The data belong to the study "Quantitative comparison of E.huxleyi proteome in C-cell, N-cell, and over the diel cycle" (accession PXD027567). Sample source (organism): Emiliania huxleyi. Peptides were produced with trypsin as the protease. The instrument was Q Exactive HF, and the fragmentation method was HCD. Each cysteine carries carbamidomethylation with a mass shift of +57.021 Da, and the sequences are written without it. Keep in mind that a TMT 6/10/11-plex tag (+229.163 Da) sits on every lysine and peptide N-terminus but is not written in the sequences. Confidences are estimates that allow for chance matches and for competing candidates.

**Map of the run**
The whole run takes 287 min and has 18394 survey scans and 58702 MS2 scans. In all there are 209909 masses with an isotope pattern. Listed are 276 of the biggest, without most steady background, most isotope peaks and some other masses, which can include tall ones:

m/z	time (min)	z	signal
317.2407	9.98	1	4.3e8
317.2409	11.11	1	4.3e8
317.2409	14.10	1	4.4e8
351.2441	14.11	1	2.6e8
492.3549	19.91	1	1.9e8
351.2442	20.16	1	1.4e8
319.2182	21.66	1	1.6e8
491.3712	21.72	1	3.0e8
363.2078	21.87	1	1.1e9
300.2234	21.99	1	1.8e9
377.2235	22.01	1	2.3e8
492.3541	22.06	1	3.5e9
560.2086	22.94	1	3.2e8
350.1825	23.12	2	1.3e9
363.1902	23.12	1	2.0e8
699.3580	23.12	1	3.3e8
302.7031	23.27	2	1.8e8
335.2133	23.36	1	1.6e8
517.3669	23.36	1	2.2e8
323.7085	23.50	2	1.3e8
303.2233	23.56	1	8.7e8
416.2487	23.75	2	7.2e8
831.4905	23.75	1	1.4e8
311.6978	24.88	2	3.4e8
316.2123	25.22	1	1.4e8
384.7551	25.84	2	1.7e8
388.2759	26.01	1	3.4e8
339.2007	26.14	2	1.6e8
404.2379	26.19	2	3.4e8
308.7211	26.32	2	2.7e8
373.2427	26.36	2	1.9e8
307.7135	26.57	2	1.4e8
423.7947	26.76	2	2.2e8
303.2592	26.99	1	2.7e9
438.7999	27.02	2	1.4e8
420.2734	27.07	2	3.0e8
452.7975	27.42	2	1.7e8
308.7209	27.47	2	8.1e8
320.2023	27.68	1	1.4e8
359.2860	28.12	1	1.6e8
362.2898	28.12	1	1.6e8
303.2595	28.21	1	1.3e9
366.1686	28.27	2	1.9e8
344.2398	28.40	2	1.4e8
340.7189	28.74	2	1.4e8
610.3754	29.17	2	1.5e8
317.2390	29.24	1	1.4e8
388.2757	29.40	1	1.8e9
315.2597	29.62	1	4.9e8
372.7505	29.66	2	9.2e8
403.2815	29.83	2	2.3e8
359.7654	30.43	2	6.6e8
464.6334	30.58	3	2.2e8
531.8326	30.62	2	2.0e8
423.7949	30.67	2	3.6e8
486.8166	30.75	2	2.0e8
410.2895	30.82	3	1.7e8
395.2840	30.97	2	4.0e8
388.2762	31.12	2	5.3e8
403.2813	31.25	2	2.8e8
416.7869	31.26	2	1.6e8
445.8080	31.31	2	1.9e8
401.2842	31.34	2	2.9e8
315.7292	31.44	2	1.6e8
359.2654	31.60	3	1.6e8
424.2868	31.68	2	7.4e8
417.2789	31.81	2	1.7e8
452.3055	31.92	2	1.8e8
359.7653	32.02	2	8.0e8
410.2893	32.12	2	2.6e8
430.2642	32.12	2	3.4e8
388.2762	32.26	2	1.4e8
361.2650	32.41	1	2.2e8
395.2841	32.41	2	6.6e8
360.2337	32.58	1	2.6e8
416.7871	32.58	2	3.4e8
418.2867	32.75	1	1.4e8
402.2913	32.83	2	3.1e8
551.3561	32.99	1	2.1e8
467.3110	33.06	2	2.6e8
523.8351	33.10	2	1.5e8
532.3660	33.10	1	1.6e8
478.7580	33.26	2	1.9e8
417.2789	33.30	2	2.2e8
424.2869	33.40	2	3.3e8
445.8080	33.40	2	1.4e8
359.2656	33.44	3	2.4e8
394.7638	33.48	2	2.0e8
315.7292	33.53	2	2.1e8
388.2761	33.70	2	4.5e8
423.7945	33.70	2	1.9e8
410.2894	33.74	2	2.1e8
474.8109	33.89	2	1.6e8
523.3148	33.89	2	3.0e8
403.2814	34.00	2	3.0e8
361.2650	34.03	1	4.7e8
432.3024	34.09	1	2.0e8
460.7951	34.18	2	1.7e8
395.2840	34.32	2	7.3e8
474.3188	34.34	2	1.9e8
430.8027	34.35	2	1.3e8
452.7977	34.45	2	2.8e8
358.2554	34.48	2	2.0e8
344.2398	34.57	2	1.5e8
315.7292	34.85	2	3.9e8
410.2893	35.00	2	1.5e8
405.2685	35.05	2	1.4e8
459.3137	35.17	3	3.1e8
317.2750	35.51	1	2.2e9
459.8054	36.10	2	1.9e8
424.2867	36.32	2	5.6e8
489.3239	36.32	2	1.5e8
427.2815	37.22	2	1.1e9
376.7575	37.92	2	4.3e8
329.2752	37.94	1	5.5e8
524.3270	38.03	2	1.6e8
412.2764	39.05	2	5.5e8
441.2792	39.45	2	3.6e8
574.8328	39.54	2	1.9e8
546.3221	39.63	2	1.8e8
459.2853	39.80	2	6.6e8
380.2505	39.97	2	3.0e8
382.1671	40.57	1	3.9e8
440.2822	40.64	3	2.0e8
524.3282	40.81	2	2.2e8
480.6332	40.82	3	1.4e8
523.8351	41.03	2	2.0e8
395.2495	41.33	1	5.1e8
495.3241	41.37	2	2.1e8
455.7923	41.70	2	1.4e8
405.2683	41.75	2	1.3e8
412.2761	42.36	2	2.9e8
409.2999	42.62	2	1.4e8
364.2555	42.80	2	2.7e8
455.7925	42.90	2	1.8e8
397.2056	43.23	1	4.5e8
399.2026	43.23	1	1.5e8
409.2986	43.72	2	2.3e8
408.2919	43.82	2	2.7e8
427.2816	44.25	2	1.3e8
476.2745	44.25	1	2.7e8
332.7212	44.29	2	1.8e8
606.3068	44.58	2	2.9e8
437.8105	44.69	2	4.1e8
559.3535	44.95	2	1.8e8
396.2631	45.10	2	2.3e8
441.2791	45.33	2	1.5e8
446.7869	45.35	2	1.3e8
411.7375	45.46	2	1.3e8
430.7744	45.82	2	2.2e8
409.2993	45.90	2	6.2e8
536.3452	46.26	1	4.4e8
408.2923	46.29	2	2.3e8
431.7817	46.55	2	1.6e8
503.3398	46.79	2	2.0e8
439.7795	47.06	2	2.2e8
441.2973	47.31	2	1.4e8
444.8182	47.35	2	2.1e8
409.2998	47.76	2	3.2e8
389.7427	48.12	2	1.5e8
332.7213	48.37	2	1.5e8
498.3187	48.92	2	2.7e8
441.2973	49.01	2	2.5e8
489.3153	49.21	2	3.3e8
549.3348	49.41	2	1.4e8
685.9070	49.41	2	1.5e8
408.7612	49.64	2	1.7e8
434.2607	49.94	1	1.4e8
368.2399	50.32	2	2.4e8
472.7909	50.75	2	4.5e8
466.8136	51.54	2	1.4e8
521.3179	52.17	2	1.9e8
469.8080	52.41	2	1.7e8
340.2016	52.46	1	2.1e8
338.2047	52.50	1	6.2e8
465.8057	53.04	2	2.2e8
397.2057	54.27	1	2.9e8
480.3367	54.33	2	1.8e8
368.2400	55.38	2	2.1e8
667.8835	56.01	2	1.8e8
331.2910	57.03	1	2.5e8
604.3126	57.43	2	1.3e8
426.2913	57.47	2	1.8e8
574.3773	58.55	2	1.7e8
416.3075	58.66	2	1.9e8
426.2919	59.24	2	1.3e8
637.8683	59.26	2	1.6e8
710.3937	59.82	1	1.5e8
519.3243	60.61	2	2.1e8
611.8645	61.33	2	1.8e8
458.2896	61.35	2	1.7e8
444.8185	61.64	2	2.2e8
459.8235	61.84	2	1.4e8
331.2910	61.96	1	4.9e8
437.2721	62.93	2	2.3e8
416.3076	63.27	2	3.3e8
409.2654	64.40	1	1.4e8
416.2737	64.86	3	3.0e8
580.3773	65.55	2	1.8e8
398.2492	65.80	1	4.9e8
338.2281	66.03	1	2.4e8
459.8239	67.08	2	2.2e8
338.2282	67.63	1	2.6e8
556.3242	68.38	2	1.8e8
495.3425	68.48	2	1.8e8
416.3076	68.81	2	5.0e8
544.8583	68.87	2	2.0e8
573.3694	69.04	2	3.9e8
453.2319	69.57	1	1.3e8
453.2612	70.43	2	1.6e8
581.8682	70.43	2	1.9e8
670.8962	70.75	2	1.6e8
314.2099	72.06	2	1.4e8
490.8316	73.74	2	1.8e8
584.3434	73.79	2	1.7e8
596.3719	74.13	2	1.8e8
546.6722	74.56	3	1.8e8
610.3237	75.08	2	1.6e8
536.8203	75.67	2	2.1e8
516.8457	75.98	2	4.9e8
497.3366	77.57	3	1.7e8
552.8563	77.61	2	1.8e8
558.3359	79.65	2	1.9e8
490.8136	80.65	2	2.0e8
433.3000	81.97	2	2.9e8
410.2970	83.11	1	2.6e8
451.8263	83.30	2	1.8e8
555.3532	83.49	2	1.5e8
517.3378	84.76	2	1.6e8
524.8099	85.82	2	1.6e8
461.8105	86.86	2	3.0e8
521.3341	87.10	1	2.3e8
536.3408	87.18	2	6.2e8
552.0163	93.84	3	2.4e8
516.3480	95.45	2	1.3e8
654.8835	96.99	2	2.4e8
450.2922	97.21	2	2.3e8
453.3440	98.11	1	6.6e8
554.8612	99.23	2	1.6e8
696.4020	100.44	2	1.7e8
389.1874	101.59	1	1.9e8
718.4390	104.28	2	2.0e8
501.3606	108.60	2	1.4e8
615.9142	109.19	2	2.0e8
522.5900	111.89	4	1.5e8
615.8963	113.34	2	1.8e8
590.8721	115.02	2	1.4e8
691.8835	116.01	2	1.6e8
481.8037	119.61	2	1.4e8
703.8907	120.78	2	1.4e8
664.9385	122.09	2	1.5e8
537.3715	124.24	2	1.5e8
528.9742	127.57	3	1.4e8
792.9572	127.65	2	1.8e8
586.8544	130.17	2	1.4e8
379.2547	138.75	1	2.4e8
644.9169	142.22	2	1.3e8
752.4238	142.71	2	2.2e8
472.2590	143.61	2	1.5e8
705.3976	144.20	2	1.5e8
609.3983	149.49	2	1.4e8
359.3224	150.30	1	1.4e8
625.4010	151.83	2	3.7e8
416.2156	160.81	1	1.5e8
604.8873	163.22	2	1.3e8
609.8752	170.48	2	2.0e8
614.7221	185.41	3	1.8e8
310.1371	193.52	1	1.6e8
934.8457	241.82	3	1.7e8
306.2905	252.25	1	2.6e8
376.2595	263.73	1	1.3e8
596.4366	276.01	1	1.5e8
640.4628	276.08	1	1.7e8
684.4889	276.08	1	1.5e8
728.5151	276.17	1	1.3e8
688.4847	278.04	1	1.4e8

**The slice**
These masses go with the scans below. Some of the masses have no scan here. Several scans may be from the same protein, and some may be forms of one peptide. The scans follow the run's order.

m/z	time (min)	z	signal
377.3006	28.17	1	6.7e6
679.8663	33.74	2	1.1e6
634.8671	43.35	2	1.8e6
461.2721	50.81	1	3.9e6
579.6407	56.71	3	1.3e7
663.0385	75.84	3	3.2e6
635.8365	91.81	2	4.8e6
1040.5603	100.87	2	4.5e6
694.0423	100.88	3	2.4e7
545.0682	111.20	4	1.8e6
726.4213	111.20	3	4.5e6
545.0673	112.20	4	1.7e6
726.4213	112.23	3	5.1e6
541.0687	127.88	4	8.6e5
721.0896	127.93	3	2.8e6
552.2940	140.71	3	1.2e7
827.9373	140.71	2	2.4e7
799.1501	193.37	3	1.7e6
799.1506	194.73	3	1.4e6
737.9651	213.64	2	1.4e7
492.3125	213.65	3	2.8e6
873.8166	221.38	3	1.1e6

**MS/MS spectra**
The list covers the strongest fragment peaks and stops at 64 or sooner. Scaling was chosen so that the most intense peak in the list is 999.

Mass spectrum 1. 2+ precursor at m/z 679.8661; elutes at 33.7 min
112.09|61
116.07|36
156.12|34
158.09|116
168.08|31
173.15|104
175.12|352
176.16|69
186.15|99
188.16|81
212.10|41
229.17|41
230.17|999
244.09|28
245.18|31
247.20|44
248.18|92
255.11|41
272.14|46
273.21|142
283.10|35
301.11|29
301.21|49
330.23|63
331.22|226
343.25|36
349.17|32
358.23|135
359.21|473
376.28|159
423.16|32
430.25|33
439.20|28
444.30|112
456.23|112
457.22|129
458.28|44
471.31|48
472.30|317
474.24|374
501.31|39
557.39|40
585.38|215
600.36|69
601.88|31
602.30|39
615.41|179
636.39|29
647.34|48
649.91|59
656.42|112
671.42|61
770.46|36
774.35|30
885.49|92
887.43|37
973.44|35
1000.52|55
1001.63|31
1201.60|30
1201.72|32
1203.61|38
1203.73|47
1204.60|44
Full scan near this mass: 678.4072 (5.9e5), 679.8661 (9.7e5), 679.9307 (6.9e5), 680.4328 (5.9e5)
Peak assignments:
mz,ion
230.17,cleaved tag
359.21,b1
474.24,y4
175.12,y1
472.30,b2
331.22,a1
585.38,b3
457.22,y4-NH3
158.09,y1-NH3
456.23,y4-H2O
656.42,b4
444.30,a2
885.49,b6
112.09,immonium R-NH3
1000.52,y9
272.14,y2-NH3
557.39,a3
887.43,y8
770.46,b5
774.35,y7
301.11,int(AND)
244.09,int(DQ)
Top hit: EIIANDQGNR 99%
Protein: Heat shock protein 70 (EMIHUDRAFT_442092, R1F8P6)

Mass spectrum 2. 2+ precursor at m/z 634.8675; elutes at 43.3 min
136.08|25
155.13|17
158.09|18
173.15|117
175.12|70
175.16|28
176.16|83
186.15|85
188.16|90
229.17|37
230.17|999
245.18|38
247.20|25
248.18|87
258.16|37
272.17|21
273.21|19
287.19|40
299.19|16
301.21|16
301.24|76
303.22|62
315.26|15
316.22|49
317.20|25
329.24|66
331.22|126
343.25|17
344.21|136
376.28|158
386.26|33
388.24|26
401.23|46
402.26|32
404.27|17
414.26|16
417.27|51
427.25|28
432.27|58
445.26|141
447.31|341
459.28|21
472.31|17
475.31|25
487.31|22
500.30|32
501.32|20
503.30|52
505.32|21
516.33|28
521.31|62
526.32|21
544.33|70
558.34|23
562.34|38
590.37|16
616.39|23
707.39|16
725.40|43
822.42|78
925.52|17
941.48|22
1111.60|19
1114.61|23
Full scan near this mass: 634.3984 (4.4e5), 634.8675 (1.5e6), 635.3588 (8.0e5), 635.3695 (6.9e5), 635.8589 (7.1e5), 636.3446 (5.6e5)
Peak assignments:
mz,ion
230.17,cleaved tag
447.31,y2
376.28,y1
445.26,b2
344.21,b1
822.42,b5
544.33,b3
417.27,a2
316.22,a1
725.40,y4
562.34,y3
516.33,a3
427.25,b2-H2O
136.08,immonium Y
526.32,b3-H2O
925.52,y6
707.39,b4
Top hit: NTVYDAK 99%
Protein: Heat shock protein 70 (EMIHUDRAFT_442092, R1F8P6)

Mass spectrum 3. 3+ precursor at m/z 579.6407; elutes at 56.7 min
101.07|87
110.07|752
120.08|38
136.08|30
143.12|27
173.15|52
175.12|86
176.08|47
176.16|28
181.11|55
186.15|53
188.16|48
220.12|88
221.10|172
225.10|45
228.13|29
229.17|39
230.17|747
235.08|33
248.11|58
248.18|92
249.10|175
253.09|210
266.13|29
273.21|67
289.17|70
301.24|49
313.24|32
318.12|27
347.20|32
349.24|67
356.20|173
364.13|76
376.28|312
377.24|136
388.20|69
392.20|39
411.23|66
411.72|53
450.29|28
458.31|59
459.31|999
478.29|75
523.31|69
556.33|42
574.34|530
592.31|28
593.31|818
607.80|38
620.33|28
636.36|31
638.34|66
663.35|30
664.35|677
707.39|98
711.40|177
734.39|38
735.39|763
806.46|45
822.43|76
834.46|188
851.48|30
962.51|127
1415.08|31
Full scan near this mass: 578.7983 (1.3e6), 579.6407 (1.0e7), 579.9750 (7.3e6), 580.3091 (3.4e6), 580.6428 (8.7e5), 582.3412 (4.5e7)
Peak assignments:
mz,ion
459.31,y2-CH4SO
593.31,b3
735.39,b5
110.07,immonium H
230.17,cleaved tag
664.35,b4
574.34,y3-CH4SO
376.28,y1
253.09,int(HD)
834.46,b6
711.40,y4-CH4SO
356.20,y4-CH4SO^2+
377.24,b1
962.51,b7
707.39,a5
101.07,immonium Q
478.29,b2
523.31,y2
388.20,y4^2+
349.24,a1
638.34,y3
806.46,a6
225.10,int(HD-CO)
607.80,b9^2+
120.08,immonium F
636.36,a4
266.13,int(QH)
228.13,int(VQ)
620.33,y3-H2O
450.29,a2
Top hit: FTDAAVQHDM[Oxidation]K 99%
Protein: Heat shock protein 70 (EMIHUDRAFT_442092, R1F8P6)

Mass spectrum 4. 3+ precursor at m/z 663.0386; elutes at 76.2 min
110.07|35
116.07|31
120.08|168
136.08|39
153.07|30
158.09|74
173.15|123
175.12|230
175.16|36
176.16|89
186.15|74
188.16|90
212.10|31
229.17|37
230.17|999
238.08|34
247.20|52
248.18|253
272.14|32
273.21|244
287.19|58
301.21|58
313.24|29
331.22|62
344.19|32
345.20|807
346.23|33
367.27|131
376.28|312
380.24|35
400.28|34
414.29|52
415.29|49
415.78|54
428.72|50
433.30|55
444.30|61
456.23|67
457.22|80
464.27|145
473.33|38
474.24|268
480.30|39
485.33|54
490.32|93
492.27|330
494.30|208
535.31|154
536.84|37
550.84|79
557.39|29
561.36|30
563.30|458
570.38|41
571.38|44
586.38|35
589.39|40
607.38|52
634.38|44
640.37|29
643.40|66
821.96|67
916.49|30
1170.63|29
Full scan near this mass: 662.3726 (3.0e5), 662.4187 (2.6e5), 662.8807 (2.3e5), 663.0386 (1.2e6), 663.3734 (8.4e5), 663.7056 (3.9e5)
Peak assignments:
mz,ion
230.17,cleaved tag
345.20,b1
474.24,y4
175.12,y1
494.30,b5^2+
457.22,y4-NH3
550.84,b6^2+
158.09,y1-NH3
821.96,y13^2+
456.23,y4-H2O
643.40,int(GKVE)
607.38,b7^2+
380.24,b3^2+
586.38,int(KVE)
272.14,y2-NH3
Top hit: N[Deamidated]GKVEIIANDQGNR 99%
Protein: Heat shock protein 70 (EMIHUDRAFT_442092, R1F8P6)

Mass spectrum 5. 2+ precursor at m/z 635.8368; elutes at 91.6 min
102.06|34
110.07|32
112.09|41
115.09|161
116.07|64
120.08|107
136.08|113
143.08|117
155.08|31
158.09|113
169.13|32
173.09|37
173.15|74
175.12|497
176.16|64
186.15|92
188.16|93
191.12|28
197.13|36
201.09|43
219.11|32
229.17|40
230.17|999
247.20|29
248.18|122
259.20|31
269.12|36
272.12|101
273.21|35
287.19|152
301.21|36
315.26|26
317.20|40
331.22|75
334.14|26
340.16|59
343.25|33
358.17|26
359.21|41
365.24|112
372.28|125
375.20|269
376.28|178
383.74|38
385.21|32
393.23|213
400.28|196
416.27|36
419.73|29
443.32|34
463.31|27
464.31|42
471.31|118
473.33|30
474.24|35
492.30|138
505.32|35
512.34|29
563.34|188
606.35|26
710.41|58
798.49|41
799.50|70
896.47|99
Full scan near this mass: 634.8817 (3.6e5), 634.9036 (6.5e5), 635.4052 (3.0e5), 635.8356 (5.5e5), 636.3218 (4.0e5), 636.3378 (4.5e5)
Peak assignments:
mz,ion
230.17,cleaved tag
175.12,y1
375.20,y3
393.23,b1
563.34,b3
492.30,b2
158.09,y1-NH3
136.08,immonium Y
365.24,a1
120.08,immonium F
896.47,b6
710.41,b4
464.31,a2
112.09,immonium R-NH3
102.06,immonium E
358.17,y3-NH3
334.14,int(FAD)
Top hit: YVAFADAER 98%
Protein: Heat shock protein 70 (EMIHUDRAFT_442092, R1F8P6)

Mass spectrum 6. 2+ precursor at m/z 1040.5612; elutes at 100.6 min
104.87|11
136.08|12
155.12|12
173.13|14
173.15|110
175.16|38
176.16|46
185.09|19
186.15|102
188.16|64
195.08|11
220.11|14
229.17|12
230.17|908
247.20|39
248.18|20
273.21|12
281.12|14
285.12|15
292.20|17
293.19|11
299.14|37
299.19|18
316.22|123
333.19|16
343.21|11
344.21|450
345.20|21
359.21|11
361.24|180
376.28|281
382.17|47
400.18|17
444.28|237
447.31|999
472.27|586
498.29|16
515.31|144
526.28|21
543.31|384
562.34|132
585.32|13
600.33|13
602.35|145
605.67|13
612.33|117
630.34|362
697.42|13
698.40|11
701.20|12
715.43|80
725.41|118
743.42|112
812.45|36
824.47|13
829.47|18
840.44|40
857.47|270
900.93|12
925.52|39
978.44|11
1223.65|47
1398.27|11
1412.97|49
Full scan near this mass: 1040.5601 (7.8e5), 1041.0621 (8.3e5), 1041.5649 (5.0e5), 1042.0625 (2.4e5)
Compared with scan 2, this peptide measures about 811.39 Da heavier. Shared peaks include scan 2's b1, y1, y2, y3, y4 and y6.
Peak assignments:
mz,ion
447.31,y2
230.17,cleaved tag
472.27,b2
344.21,b1
543.31,b3
630.34,b4
376.28,y1
857.47,b6
444.28,a2
602.35,a4
515.31,a3
562.34,y3
316.22,a1
725.41,y4
612.33,y9^2+
743.42,b5
715.43,a5
1223.65,y9
840.44,b6-NH3
925.52,y6
299.14,int(NPS)
526.28,b3-NH3
185.09,int(PS)
829.47,a6
400.18,int(PSNT)
281.12,int(NPS-H2O)
824.47,y5
136.08,immonium Y
Top hit: NQASLNPSNTVYDAK 99%
Protein: Heat shock protein 70 (EMIHUDRAFT_442092, R1F8P6)

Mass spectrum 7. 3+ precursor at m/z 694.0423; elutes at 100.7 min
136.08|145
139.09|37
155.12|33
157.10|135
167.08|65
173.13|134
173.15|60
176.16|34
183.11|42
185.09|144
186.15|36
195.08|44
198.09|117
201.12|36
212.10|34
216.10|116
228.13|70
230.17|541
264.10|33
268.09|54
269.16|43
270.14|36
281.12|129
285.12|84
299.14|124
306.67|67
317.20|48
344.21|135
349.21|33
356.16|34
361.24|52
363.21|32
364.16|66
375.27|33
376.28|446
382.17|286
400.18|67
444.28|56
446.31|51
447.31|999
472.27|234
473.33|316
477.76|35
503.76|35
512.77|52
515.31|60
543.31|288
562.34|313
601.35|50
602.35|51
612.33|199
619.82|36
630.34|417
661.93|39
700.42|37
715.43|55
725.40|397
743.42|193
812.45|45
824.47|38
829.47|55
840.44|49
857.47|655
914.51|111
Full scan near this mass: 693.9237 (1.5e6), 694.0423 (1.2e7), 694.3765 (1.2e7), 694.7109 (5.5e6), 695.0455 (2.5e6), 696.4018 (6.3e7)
Same neutral mass as scan 6, at another charge and at about the same time. The peaks in common include scan 6's b5, b6, y1, y2, y3, y4, y5 and y9^2+.
Peak assignments:
mz,ion
447.31,y2
857.47,b6
230.17,cleaved tag
376.28,y1
630.34,b4
725.40,y4
562.34,y3
543.31,b3
472.27,b2
612.33,y9^2+
743.42,b5
136.08,immonium Y
185.09,int(PS)
344.21,b1
157.10,int(PS-CO)
173.13,int(SL-CO)
281.12,int(NPS-H2O)
299.14,int(NPS)
198.09,int(NT-H2O)
216.10,int(NT)
228.13,int(LN)
400.18,int(PSNT)
167.08,int(PS-H2O)
515.31,a3
444.28,a2
715.43,a5
829.47,a6
602.35,a4
840.44,b6-NH3
183.11,int(SL-H2O)
824.47,y5
201.12,int(SL)
212.10,int(NP)
Top hit: NQASLNPSNTVYDAK 99%
Protein: Heat shock protein 70 (EMIHUDRAFT_442092, R1F8P6)

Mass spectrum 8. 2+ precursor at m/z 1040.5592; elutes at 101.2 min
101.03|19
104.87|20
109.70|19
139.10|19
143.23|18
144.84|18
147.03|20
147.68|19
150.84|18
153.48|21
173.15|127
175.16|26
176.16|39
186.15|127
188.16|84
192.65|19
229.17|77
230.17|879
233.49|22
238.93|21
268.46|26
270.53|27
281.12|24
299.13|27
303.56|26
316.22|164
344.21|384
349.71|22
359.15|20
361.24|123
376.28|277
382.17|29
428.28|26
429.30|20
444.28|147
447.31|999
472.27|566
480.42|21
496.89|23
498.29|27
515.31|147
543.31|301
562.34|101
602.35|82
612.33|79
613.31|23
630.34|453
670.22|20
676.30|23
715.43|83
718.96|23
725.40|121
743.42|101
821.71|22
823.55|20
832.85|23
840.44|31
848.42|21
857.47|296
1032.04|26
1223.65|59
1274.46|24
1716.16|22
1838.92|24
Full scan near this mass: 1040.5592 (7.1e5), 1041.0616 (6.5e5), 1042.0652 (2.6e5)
Same neutral mass as scan 7, in a different charge state. Shared peaks include that scan's b4, b5, b6, y1, y2, y3, y4 and y9^2+.
Peak assignments:
mz,ion
447.31,y2
230.17,cleaved tag
472.27,b2
630.34,b4
344.21,b1
543.31,b3
857.47,b6
376.28,y1
316.22,a1
444.28,a2
515.31,a3
725.40,y4
743.42,b5
562.34,y3
715.43,a5
602.35,a4
612.33,y9^2+
1223.65,y9
840.44,b6-NH3
299.13,int(NPS)
1032.04,p-NH3^2+
281.12,int(NPS-H2O)
613.31,b4-NH3
429.30,y2-H2O
Top hit: NQASLNPSNTVYDAK 99%
Protein: Heat shock protein 70 (EMIHUDRAFT_442092, R1F8P6)

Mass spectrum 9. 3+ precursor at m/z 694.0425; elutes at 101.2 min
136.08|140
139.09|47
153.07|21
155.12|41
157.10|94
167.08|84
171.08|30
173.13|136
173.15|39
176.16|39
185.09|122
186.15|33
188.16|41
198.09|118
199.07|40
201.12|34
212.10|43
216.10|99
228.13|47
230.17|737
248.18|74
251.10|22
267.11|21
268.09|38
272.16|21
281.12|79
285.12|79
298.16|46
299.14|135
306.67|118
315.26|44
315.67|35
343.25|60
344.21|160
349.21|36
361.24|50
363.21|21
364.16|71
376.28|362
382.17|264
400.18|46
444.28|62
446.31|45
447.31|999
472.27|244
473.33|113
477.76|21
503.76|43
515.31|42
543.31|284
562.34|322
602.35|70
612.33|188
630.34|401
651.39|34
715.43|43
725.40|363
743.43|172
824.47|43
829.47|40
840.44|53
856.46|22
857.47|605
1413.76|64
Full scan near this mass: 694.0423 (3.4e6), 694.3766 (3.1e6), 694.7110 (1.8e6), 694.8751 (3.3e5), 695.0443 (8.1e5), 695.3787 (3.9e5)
Same precursor as scan 7. Shared peaks include that scan's b5, b6, y1, y2, y3, y4, y5 and y9^2+.
Peak assignments:
mz,ion
447.31,y2
230.17,cleaved tag
857.47,b6
630.34,b4
725.40,y4
376.28,y1
562.34,y3
543.31,b3
472.27,b2
612.33,y9^2+
743.43,b5
344.21,b1
136.08,immonium Y
173.13,int(SL-CO)
299.14,int(NPS)
185.09,int(PS)
198.09,int(NT-H2O)
216.10,int(NT)
157.10,int(PS-CO)
167.08,int(PS-H2O)
281.12,int(NPS-H2O)
602.35,a4
444.28,a2
840.44,b6-NH3
228.13,int(LN)
400.18,int(PSNT)
824.47,y5
715.43,a5
212.10,int(NP)
515.31,a3
829.47,a6
201.12,int(SL)
Top hit: NQASLNPSNTVYDAK 99%
Protein: Heat shock protein 70 (EMIHUDRAFT_442092, R1F8P6)

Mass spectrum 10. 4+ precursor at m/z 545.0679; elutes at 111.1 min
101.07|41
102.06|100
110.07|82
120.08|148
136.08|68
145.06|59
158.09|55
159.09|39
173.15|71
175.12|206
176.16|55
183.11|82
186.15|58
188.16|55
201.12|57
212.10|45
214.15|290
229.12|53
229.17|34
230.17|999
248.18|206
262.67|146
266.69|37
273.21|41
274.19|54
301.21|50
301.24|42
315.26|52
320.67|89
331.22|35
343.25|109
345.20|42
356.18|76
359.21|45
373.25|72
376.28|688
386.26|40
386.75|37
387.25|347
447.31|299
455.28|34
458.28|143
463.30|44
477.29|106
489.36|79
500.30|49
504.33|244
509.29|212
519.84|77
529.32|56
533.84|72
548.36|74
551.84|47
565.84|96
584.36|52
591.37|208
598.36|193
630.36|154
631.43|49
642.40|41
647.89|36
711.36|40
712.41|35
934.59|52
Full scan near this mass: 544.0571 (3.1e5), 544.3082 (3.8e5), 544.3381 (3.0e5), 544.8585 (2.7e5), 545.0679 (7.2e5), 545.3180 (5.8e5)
Peak assignments:
mz,ion
230.17,cleaved tag
376.28,y1
387.25,b3^2+
447.31,y2
504.33,y3
509.29,b5^2+
591.37,y4
630.36,b7^2+
102.06,immonium E
565.84,b6^2+
359.21,b1
331.22,a1
Top hit: EGKPM[Oxidation]IEVEVSGAK 99%
Protein: Heat shock protein 70 (EMIHUDRAFT_442092, R1F8P6)

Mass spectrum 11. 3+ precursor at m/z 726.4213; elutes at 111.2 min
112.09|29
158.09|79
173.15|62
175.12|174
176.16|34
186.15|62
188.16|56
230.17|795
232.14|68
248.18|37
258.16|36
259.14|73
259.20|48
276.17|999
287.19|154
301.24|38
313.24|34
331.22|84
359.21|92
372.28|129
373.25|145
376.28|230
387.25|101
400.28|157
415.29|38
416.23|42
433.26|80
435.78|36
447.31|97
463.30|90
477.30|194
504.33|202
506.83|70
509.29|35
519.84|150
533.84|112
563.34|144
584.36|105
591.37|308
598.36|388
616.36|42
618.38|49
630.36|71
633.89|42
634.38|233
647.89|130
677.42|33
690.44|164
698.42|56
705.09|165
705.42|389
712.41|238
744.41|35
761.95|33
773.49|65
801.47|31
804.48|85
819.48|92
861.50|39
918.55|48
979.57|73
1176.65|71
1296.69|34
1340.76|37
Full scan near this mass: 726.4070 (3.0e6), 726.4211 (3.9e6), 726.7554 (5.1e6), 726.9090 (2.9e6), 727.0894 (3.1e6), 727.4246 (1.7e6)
The same neutral mass as scan 10, in a different charge state and at about the same time. Shared peaks include that scan's b1, b3^2+, b5^2+, b7^2+, y1, y2, y3 and y4.
Peak assignments:
mz,ion
230.17,cleaved tag
705.42,p-CH4SO^3+ 13C
591.37,y4
376.28,y1
504.33,y3
705.09,p-CH4SO^3+
690.44,y5
387.25,b3^2+
447.31,y2
819.48,y6
359.21,b1
331.22,a1
630.36,b7^2+
773.49,b3
918.55,y7
416.23,b2
1340.76,b8-H2O
435.78,b4^2+
509.29,b5^2+
744.41,b9^2+
801.47,y6-H2O
Top hit: EGKPM[Oxidation]IEVEVSGAK 99%
Protein: Heat shock protein 70 (EMIHUDRAFT_442092, R1F8P6)

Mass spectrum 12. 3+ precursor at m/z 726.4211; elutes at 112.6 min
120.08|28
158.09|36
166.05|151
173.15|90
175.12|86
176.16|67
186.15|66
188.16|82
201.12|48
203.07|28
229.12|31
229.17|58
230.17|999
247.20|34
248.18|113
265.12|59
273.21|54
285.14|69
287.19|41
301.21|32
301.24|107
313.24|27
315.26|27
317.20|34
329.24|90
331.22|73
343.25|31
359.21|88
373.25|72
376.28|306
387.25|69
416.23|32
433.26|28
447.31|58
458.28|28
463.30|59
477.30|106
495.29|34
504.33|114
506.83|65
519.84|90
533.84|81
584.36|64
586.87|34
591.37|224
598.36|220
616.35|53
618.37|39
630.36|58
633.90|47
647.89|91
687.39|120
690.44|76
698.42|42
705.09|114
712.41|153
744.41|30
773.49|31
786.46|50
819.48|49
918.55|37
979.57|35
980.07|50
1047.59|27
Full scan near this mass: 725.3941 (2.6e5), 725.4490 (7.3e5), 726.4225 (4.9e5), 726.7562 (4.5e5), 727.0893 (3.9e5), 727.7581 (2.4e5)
Same precursor as scan 11. Recurring here: scan 11's b9^2+, y1, y2, y3, y4, y5, y6 and y7.
Peak assignments:
mz,ion
230.17,cleaved tag
376.28,y1
591.37,y4
504.33,y3
705.09,p-CH4SO^3+
359.21,b1
690.44,y5
331.22,a1
387.25,b3^2+
447.31,y2
630.36,b7^2+
819.48,y6
918.55,y7
416.23,b2
773.49,b3
744.41,b9^2+
1047.59,y8
Top hit: EGKPM[Oxidation]IEVEVSGAK 99%
Protein: Heat shock protein 70 (EMIHUDRAFT_442092, R1F8P6)

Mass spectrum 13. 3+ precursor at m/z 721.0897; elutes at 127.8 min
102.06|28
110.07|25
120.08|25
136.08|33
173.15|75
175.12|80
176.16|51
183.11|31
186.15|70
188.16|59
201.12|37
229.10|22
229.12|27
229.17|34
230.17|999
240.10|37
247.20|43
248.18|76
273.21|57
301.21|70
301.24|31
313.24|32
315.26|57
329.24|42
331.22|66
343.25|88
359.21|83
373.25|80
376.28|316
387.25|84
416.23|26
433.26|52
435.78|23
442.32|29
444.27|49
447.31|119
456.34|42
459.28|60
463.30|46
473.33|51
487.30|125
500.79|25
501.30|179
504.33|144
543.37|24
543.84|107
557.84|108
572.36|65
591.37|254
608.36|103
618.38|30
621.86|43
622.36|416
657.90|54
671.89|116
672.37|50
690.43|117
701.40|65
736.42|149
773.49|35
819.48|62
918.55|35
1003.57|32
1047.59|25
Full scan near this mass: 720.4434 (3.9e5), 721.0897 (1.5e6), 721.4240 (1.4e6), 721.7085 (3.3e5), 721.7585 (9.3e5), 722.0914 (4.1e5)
Compared with scan 12, this peptide measures about 15.99 Da lighter. The peaks in common include scan 12's y1, y2, y3, y4, y5, y6, y7 and y8. Shifted by that mass, divided by the ion's charge: scan 12's b7^2+ to 622.36, b9^2+ to 736.42.
Peak assignments:
mz,ion
230.17,cleaved tag
622.36,b7^2+
376.28,y1
591.37,y4
501.30,b5^2+
736.42,b9^2+
504.33,y3
447.31,y2
690.43,y5
671.89,b8^2+
557.84,b6^2+
387.25,b3^2+
359.21,b1
331.22,a1
819.48,y6
201.12,int(EV-CO)
773.49,b3
918.55,y7
102.06,immonium E
229.12,int(EV)
416.23,b2
1047.59,y8
435.78,b4^2+
229.10,int(PM)
Top hit: EGKPMIEVEVSGAK 99%
Protein: Heat shock protein 70 (EMIHUDRAFT_442092, R1F8P6)

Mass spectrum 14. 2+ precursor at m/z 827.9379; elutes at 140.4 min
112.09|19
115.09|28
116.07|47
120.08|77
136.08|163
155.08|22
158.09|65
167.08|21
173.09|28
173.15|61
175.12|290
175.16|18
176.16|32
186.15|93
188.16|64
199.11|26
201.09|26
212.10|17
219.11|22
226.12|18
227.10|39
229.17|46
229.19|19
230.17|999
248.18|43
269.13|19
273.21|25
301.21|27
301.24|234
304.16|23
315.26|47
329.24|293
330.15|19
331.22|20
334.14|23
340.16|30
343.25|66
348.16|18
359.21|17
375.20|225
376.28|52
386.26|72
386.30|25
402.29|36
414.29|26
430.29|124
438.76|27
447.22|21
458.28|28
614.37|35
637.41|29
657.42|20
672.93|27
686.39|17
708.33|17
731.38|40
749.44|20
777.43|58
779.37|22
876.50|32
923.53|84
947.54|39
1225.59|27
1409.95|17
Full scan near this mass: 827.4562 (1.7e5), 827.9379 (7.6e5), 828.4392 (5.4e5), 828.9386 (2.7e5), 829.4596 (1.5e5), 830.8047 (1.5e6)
Relative to scan 5, the neutral mass is about 384.20 Da heavier. Shared peaks include scan 5's y1 and y3. Shifted by that mass: scan 5's b1 to 777.43 (b5 here), b2 to 876.50 (b6 here), b3 to 947.54 (b7 here).
Peak assignments:
mz,ion
230.17,cleaved tag
329.24,b1
175.12,y1
301.24,a1
375.20,y3
136.08,immonium Y
430.29,b2
120.08,immonium F
158.09,y1-NH3
777.43,b5
947.54,b7
402.29,a2
614.37,b4
876.50,b6
173.09,int(AE-CO)
1225.59,y11
201.09,int(AE)
199.11,int(TP)
304.16,y2
334.14,int(FAD)
779.37,y7
219.11,int(AF)
447.22,int(PSYV)
749.44,a5
112.09,immonium R-NH3
330.15,int(PSY-H2O)
348.16,int(PSY)
708.33,y6
Top hit: VTPSYVAFADAER 99%
Protein: Heat shock protein 70 (EMIHUDRAFT_442092, R1F8P6)

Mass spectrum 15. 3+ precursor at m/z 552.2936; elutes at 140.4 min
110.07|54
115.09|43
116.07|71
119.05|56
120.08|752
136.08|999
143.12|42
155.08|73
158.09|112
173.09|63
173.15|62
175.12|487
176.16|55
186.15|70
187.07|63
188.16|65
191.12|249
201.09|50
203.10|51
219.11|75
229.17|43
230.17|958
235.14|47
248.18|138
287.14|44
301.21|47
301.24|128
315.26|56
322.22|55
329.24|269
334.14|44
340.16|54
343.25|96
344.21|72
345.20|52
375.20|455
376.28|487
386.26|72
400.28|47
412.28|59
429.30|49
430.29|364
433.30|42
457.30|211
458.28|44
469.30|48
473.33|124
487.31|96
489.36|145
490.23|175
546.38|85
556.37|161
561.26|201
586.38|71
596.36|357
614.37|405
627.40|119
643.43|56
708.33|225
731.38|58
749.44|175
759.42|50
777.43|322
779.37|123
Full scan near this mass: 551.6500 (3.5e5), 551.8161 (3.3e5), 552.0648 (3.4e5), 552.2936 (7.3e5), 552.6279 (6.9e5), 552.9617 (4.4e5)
The same neutral mass as scan 14, at another charge and at about the same time. The peaks in common include scan 14's b1, b2, b4, b5, y1, y3, y6 and y7.
Peak assignments:
mz,ion
136.08,immonium Y
230.17,cleaved tag
120.08,immonium F
175.12,y1
375.20,y3
614.37,b4
430.29,b2
596.36,b4-H2O
777.43,b5
329.24,b1
191.12,int(AF-CO)
708.33,y6
561.26,y5
490.23,y4
749.44,a5
301.24,a1
779.37,y7
158.09,y1-NH3
219.11,int(AF)
586.38,a4
173.09,int(AE-CO)
187.07,int(AD)
412.28,b2-H2O
759.42,b5-H2O
201.09,int(AE)
334.14,int(FAD)
287.14,y2-NH3
Top hit: VTPSYVAFADAER 99%
Protein: Heat shock protein 70 (EMIHUDRAFT_442092, R1F8P6)

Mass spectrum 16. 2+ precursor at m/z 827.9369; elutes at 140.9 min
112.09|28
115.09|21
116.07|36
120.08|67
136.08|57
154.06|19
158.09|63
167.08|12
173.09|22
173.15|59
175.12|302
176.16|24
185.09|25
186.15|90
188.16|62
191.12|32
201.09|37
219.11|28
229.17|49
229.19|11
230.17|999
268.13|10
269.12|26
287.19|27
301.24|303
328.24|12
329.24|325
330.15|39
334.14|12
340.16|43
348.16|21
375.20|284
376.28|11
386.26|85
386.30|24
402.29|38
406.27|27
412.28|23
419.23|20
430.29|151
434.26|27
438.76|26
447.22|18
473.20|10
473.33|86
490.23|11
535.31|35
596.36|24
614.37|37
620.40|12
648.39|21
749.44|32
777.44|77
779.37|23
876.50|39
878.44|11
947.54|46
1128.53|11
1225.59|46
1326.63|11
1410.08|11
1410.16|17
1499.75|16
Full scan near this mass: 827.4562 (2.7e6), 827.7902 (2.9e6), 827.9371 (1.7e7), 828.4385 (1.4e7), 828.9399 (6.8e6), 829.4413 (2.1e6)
The same neutral mass as scan 15, at another charge and at about the same time. Recurring here: scan 15's b1, b2, b4, b5, y1, y3, y4 and y7.
Peak assignments:
mz,ion
230.17,cleaved tag
329.24,b1
301.24,a1
175.12,y1
375.20,y3
430.29,b2
777.44,b5
120.08,immonium F
158.09,y1-NH3
136.08,immonium Y
947.54,b7
1225.59,y11
876.50,b6
330.15,int(PSY-H2O)
402.29,a2
201.09,int(AE)
614.37,b4
749.44,a5
191.12,int(AF-CO)
219.11,int(AF)
112.09,immonium R-NH3
185.09,int(PS)
596.36,b4-H2O
412.28,b2-H2O
779.37,y7
173.09,int(AE-CO)
348.16,int(PSY)
447.22,int(PSYV)
167.08,int(PS-H2O)
334.14,int(FAD)
878.44,y8
1128.53,y10
490.23,y4
1326.63,y12
473.20,y4-NH3
Top hit: VTPSYVAFADAER 99%
Protein: Heat shock protein 70 (EMIHUDRAFT_442092, R1F8P6)

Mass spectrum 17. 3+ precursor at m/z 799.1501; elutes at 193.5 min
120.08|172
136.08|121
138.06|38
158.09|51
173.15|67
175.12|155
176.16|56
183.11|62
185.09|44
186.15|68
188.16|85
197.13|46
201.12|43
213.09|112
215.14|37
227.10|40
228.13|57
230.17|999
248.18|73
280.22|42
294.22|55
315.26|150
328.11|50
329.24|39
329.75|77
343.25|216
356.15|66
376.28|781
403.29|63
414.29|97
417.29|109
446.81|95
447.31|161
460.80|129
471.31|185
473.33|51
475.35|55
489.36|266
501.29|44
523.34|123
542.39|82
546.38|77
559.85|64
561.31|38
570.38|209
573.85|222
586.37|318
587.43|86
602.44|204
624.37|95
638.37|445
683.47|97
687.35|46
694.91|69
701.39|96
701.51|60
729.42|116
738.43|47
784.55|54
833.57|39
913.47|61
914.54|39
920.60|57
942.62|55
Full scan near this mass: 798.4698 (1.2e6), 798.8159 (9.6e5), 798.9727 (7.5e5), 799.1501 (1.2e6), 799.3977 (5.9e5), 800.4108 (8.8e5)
Peak assignments:
mz,ion
230.17,cleaved tag
376.28,y1
638.37,b7^2+
489.36,y2
573.85,b6^2+
602.44,y3
120.08,immonium F
460.80,b4^2+
729.42,b9-H2O^2+
417.29,b3^2+
587.43,b1
694.91,b8^2+
356.15,int(PEE)
701.51,y4
920.60,b4
942.62,y7-CH4SO
294.22,b1^2+
784.55,y5-CH4SO
738.43,b9^2+
833.57,b3
Top hit: KVFSPEEISAM[Oxidation]VLIK via the M+1 peak 99%
Protein: Heat shock protein 70 (EMIHUDRAFT_442092, R1F8P6)

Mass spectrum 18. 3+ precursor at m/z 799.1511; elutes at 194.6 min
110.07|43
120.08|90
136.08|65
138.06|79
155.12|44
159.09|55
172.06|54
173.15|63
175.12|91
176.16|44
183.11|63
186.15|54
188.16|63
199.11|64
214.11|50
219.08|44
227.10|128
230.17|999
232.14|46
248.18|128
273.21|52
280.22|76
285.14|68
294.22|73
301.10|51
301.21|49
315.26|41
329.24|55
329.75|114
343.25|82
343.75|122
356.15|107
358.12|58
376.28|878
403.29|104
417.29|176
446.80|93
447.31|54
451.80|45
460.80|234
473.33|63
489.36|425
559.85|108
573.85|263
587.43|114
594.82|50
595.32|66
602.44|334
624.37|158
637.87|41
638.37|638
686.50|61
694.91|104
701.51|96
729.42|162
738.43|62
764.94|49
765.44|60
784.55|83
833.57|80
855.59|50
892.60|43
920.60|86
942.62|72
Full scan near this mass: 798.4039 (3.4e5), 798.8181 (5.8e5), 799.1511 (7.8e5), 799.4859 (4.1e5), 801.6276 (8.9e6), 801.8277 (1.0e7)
Peak assignments:
mz,ion
230.17,cleaved tag
376.28,y1
638.37,b7^2+
489.36,y2
602.44,y3
573.85,b6^2+
460.80,b4^2+
417.29,b3^2+
729.42,b9-H2O^2+
227.10,int(PE)
343.75,b2^2+
587.43,b1
356.15,int(PEE)
694.91,b8^2+
701.51,y4
120.08,immonium F
920.60,b4
784.55,y5-CH4SO
833.57,b3
294.22,b1^2+
942.62,y7-CH4SO
199.11,int(PE-CO)
738.43,b9^2+
686.50,b2
765.44,b10-H2O^2+ 13C
855.59,y6-CH4SO
764.94,b10-H2O^2+
451.80,b4-H2O^2+
219.08,int(AM[Oxidation])
892.60,a4
Top hit: KVFSPEEISAM[Oxidation]VLIK via the M+1 peak 99%
Protein: Heat shock protein 70 (EMIHUDRAFT_442092, R1F8P6)

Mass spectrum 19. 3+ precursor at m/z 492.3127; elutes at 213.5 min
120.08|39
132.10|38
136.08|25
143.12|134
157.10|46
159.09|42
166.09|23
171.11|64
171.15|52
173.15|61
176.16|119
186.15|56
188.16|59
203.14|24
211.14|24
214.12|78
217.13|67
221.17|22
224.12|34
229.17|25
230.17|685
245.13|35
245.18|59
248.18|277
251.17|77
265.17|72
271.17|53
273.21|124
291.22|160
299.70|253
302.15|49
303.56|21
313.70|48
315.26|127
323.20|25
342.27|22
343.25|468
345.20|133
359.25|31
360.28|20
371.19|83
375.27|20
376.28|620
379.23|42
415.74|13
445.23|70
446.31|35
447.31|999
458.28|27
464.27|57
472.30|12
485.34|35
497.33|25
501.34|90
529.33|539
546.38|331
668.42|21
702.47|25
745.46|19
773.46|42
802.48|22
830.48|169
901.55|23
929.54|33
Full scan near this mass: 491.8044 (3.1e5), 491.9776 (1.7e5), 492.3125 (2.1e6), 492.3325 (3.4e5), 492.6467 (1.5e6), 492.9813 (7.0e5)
Peak assignments:
mz,ion
447.31,y2
230.17,cleaved tag
376.28,y1
529.33,b2
343.25,b1
546.38,y3
830.48,b5
143.12,int(VA-CO)
315.26,a1
501.34,a2
217.13,int(PF-CO)
171.11,int(VA)
302.15,int(PFG)
157.10,int(GV)
159.09,immonium W
773.46,b4
120.08,immonium F
245.13,int(PF)
929.54,b6
359.25,y1-NH3
702.47,y5
901.55,a6
802.48,a5
745.46,a4
Top hit: LWPFGVVAK 99%
Protein: Heat shock protein 70 (EMIHUDRAFT_442092, R1F8P6)

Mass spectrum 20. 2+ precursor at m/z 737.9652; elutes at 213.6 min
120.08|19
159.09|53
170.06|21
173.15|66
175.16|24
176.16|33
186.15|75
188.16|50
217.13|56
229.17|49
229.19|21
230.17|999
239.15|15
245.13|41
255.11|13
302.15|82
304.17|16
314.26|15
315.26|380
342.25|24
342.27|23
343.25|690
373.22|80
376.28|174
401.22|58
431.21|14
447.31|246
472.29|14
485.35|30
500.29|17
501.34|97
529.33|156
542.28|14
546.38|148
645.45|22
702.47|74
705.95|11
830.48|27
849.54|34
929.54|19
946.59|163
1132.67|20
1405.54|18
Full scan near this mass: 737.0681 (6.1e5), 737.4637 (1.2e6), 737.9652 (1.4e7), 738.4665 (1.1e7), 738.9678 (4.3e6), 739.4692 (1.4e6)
The same neutral mass as scan 19, at another charge and at about the same time. Shared peaks include scan 19's b1, b2, b5, b6, y1, y2, y3 and y5.
Peak assignments:
mz,ion
230.17,cleaved tag
343.25,b1
315.26,a1
447.31,y2
376.28,y1
946.59,y7
529.33,b2
546.38,y3
501.34,a2
302.15,int(PFG)
702.47,y5
401.22,int(PFGV)
217.13,int(PF-CO)
159.09,immonium W
245.13,int(PF)
849.54,y6
830.48,b5
645.45,y4
1132.67,y8
929.54,b6
120.08,immonium F
500.29,int(PFGVV)
304.17,int(FGV)
431.21,int(WPF)
Top hit: LWPFGVVAK 99%
Protein: Heat shock protein 70 (EMIHUDRAFT_442092, R1F8P6)

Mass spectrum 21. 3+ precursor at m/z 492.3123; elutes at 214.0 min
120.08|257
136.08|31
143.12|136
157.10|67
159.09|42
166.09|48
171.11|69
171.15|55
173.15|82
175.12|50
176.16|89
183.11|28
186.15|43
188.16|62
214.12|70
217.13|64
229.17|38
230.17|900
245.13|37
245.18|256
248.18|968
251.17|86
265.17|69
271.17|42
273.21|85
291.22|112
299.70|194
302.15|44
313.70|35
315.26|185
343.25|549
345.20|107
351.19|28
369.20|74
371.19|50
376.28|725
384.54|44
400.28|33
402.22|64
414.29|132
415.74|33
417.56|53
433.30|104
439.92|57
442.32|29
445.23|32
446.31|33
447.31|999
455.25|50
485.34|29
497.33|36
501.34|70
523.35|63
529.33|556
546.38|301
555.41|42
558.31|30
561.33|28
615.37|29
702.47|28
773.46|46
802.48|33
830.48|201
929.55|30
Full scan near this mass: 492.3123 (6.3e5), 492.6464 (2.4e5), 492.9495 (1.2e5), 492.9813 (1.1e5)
The same neutral mass as scan 20, in a different charge state and at about the same time. Recurring here: scan 20's b1, b2, b5, b6, y1, y2, y3 and y5.
Peak assignments:
mz,ion
447.31,y2
230.17,cleaved tag
376.28,y1
529.33,b2
343.25,b1
546.38,y3
120.08,immonium F
830.48,b5
315.26,a1
143.12,int(VA-CO)
501.34,a2
171.11,int(VA)
157.10,int(GV)
217.13,int(PF-CO)
773.46,b4
302.15,int(PFG)
159.09,immonium W
245.13,int(PF)
802.48,a5
929.55,b6
702.47,y5
Top hit: LWPFGVVAK 99%
Protein: Heat shock protein 70 (EMIHUDRAFT_442092, R1F8P6)

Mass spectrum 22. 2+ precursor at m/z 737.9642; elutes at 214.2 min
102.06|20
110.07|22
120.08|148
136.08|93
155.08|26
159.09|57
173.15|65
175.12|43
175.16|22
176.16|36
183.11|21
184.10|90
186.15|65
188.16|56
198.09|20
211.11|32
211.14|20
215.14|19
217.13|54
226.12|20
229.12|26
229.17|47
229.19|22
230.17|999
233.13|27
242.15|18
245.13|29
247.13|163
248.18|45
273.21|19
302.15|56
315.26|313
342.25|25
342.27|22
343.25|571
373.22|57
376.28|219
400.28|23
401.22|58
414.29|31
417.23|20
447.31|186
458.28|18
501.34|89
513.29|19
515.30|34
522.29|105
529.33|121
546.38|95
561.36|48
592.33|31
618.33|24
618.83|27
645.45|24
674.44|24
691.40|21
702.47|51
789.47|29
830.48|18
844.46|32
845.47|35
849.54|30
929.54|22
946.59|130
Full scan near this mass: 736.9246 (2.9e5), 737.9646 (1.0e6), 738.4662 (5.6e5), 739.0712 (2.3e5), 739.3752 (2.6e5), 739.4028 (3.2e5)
Same neutral mass as scan 21, in a different charge state and at about the same time. Shared peaks include that scan's b1, b2, b5, b6, y1, y2, y3 and y5.
Peak assignments:
mz,ion
230.17,cleaved tag
343.25,b1
315.26,a1
376.28,y1
447.31,y2
120.08,immonium F
946.59,y7
529.33,b2
546.38,y3
501.34,a2
401.22,int(PFGV)
159.09,immonium W
302.15,int(PFG)
217.13,int(PF-CO)
702.47,y5
849.54,y6
245.13,int(PF)
645.45,y4
929.54,b6
830.48,b5
Top hit: LWPFGVVAK 99%
Protein: Heat shock protein 70 (EMIHUDRAFT_442092, R1F8P6)

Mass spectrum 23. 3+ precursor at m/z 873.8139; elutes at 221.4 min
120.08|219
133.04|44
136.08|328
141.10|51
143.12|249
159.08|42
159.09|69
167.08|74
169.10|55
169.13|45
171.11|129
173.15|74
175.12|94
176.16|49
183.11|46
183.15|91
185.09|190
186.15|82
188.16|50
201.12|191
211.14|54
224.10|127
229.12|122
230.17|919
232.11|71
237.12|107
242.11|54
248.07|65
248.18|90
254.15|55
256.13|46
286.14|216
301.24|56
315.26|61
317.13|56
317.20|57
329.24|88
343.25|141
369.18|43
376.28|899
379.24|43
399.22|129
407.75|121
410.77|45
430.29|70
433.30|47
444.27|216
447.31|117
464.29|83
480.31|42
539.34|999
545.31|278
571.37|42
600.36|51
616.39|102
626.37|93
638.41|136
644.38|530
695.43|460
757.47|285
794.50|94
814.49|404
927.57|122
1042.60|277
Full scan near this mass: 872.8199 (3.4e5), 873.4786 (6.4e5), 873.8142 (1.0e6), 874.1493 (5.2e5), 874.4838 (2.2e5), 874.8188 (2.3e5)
Peak assignments:
mz,ion
539.34,y2
230.17,cleaved tag
376.28,y1
644.38,b4
695.43,y4
814.49,b6
136.08,immonium Y
757.47,b5
545.31,b3
1042.60,b8
143.12,int(IG-CO)
444.27,b2
286.14,int(GID)
201.12,int(TV)
638.41,y3
399.22,int(IGID)
171.11,int(IG)
229.12,int(ID)
927.57,b7
616.39,a4
794.50,y5
626.37,b4-H2O
329.24,b1
248.07,int(SC)
317.13,int(CVG)
301.24,a1
183.11,int(TV-H2O)
133.04,immonium C(cam)
159.08,int(GT)
Top hit: VDTVIGIDLGTTYSCVGVYK via the M+1 peak 99%
Protein: Heat shock protein 70 (EMIHUDRAFT_442092, R1F8P6)

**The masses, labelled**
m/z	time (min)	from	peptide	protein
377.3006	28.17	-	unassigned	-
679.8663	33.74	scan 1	EIIANDQGNR	Heat shock protein 70 (R1F8P6)
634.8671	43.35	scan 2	NTVYDAK	Heat shock protein 70 (R1F8P6)
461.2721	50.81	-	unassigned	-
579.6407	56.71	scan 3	FTDAAVQHDM[Oxidation]K	Heat shock protein 70 (R1F8P6)
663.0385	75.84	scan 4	N[Deamidated]GKVEIIANDQGNR	Heat shock protein 70 (R1F8P6)
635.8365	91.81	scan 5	YVAFADAER	Heat shock protein 70 (R1F8P6)
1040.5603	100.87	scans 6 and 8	NQASLNPSNTVYDAK	Heat shock protein 70 (R1F8P6)
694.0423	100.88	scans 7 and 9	NQASLNPSNTVYDAK	Heat shock protein 70 (R1F8P6)
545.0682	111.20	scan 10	EGKPM[Oxidation]IEVEVSGAK	Heat shock protein 70 (R1F8P6)
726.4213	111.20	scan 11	EGKPM[Oxidation]IEVEVSGAK	Heat shock protein 70 (R1F8P6)
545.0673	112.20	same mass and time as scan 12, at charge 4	EGKPM[Oxidation]IEVEVSGAK	Heat shock protein 70 (R1F8P6)
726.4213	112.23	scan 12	EGKPM[Oxidation]IEVEVSGAK	Heat shock protein 70 (R1F8P6)
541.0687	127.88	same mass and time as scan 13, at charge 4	EGKPMIEVEVSGAK	Heat shock protein 70 (R1F8P6)
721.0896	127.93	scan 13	EGKPMIEVEVSGAK	Heat shock protein 70 (R1F8P6)
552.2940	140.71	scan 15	VTPSYVAFADAER	Heat shock protein 70 (R1F8P6)
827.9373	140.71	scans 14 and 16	VTPSYVAFADAER	Heat shock protein 70 (R1F8P6)
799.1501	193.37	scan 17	KVFSPEEISAM[Oxidation]VLIK via the M+1 peak	Heat shock protein 70 (R1F8P6)
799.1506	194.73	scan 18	KVFSPEEISAM[Oxidation]VLIK via the M+1 peak	Heat shock protein 70 (R1F8P6)
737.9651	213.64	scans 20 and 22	LWPFGVVAK	Heat shock protein 70 (R1F8P6)
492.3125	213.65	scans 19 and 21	LWPFGVVAK	Heat shock protein 70 (R1F8P6)
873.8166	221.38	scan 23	VDTVIGIDLGTTYSCVGVYK via the M+1 peak	Heat shock protein 70 (R1F8P6)

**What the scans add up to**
- Scans 1, 2, 3, 4, 5, 6, 7, 8, 9, 10, 11, 12, 13, 14, 15, 16, 17, 18, 19, 20, 21, 22 and 23: 11 peptides of Heat shock protein 70 (EMIHUDRAFT_442092, R1F8P6). These scans cover residues 23-69, 77-91 and 98-146 of its 657 residues.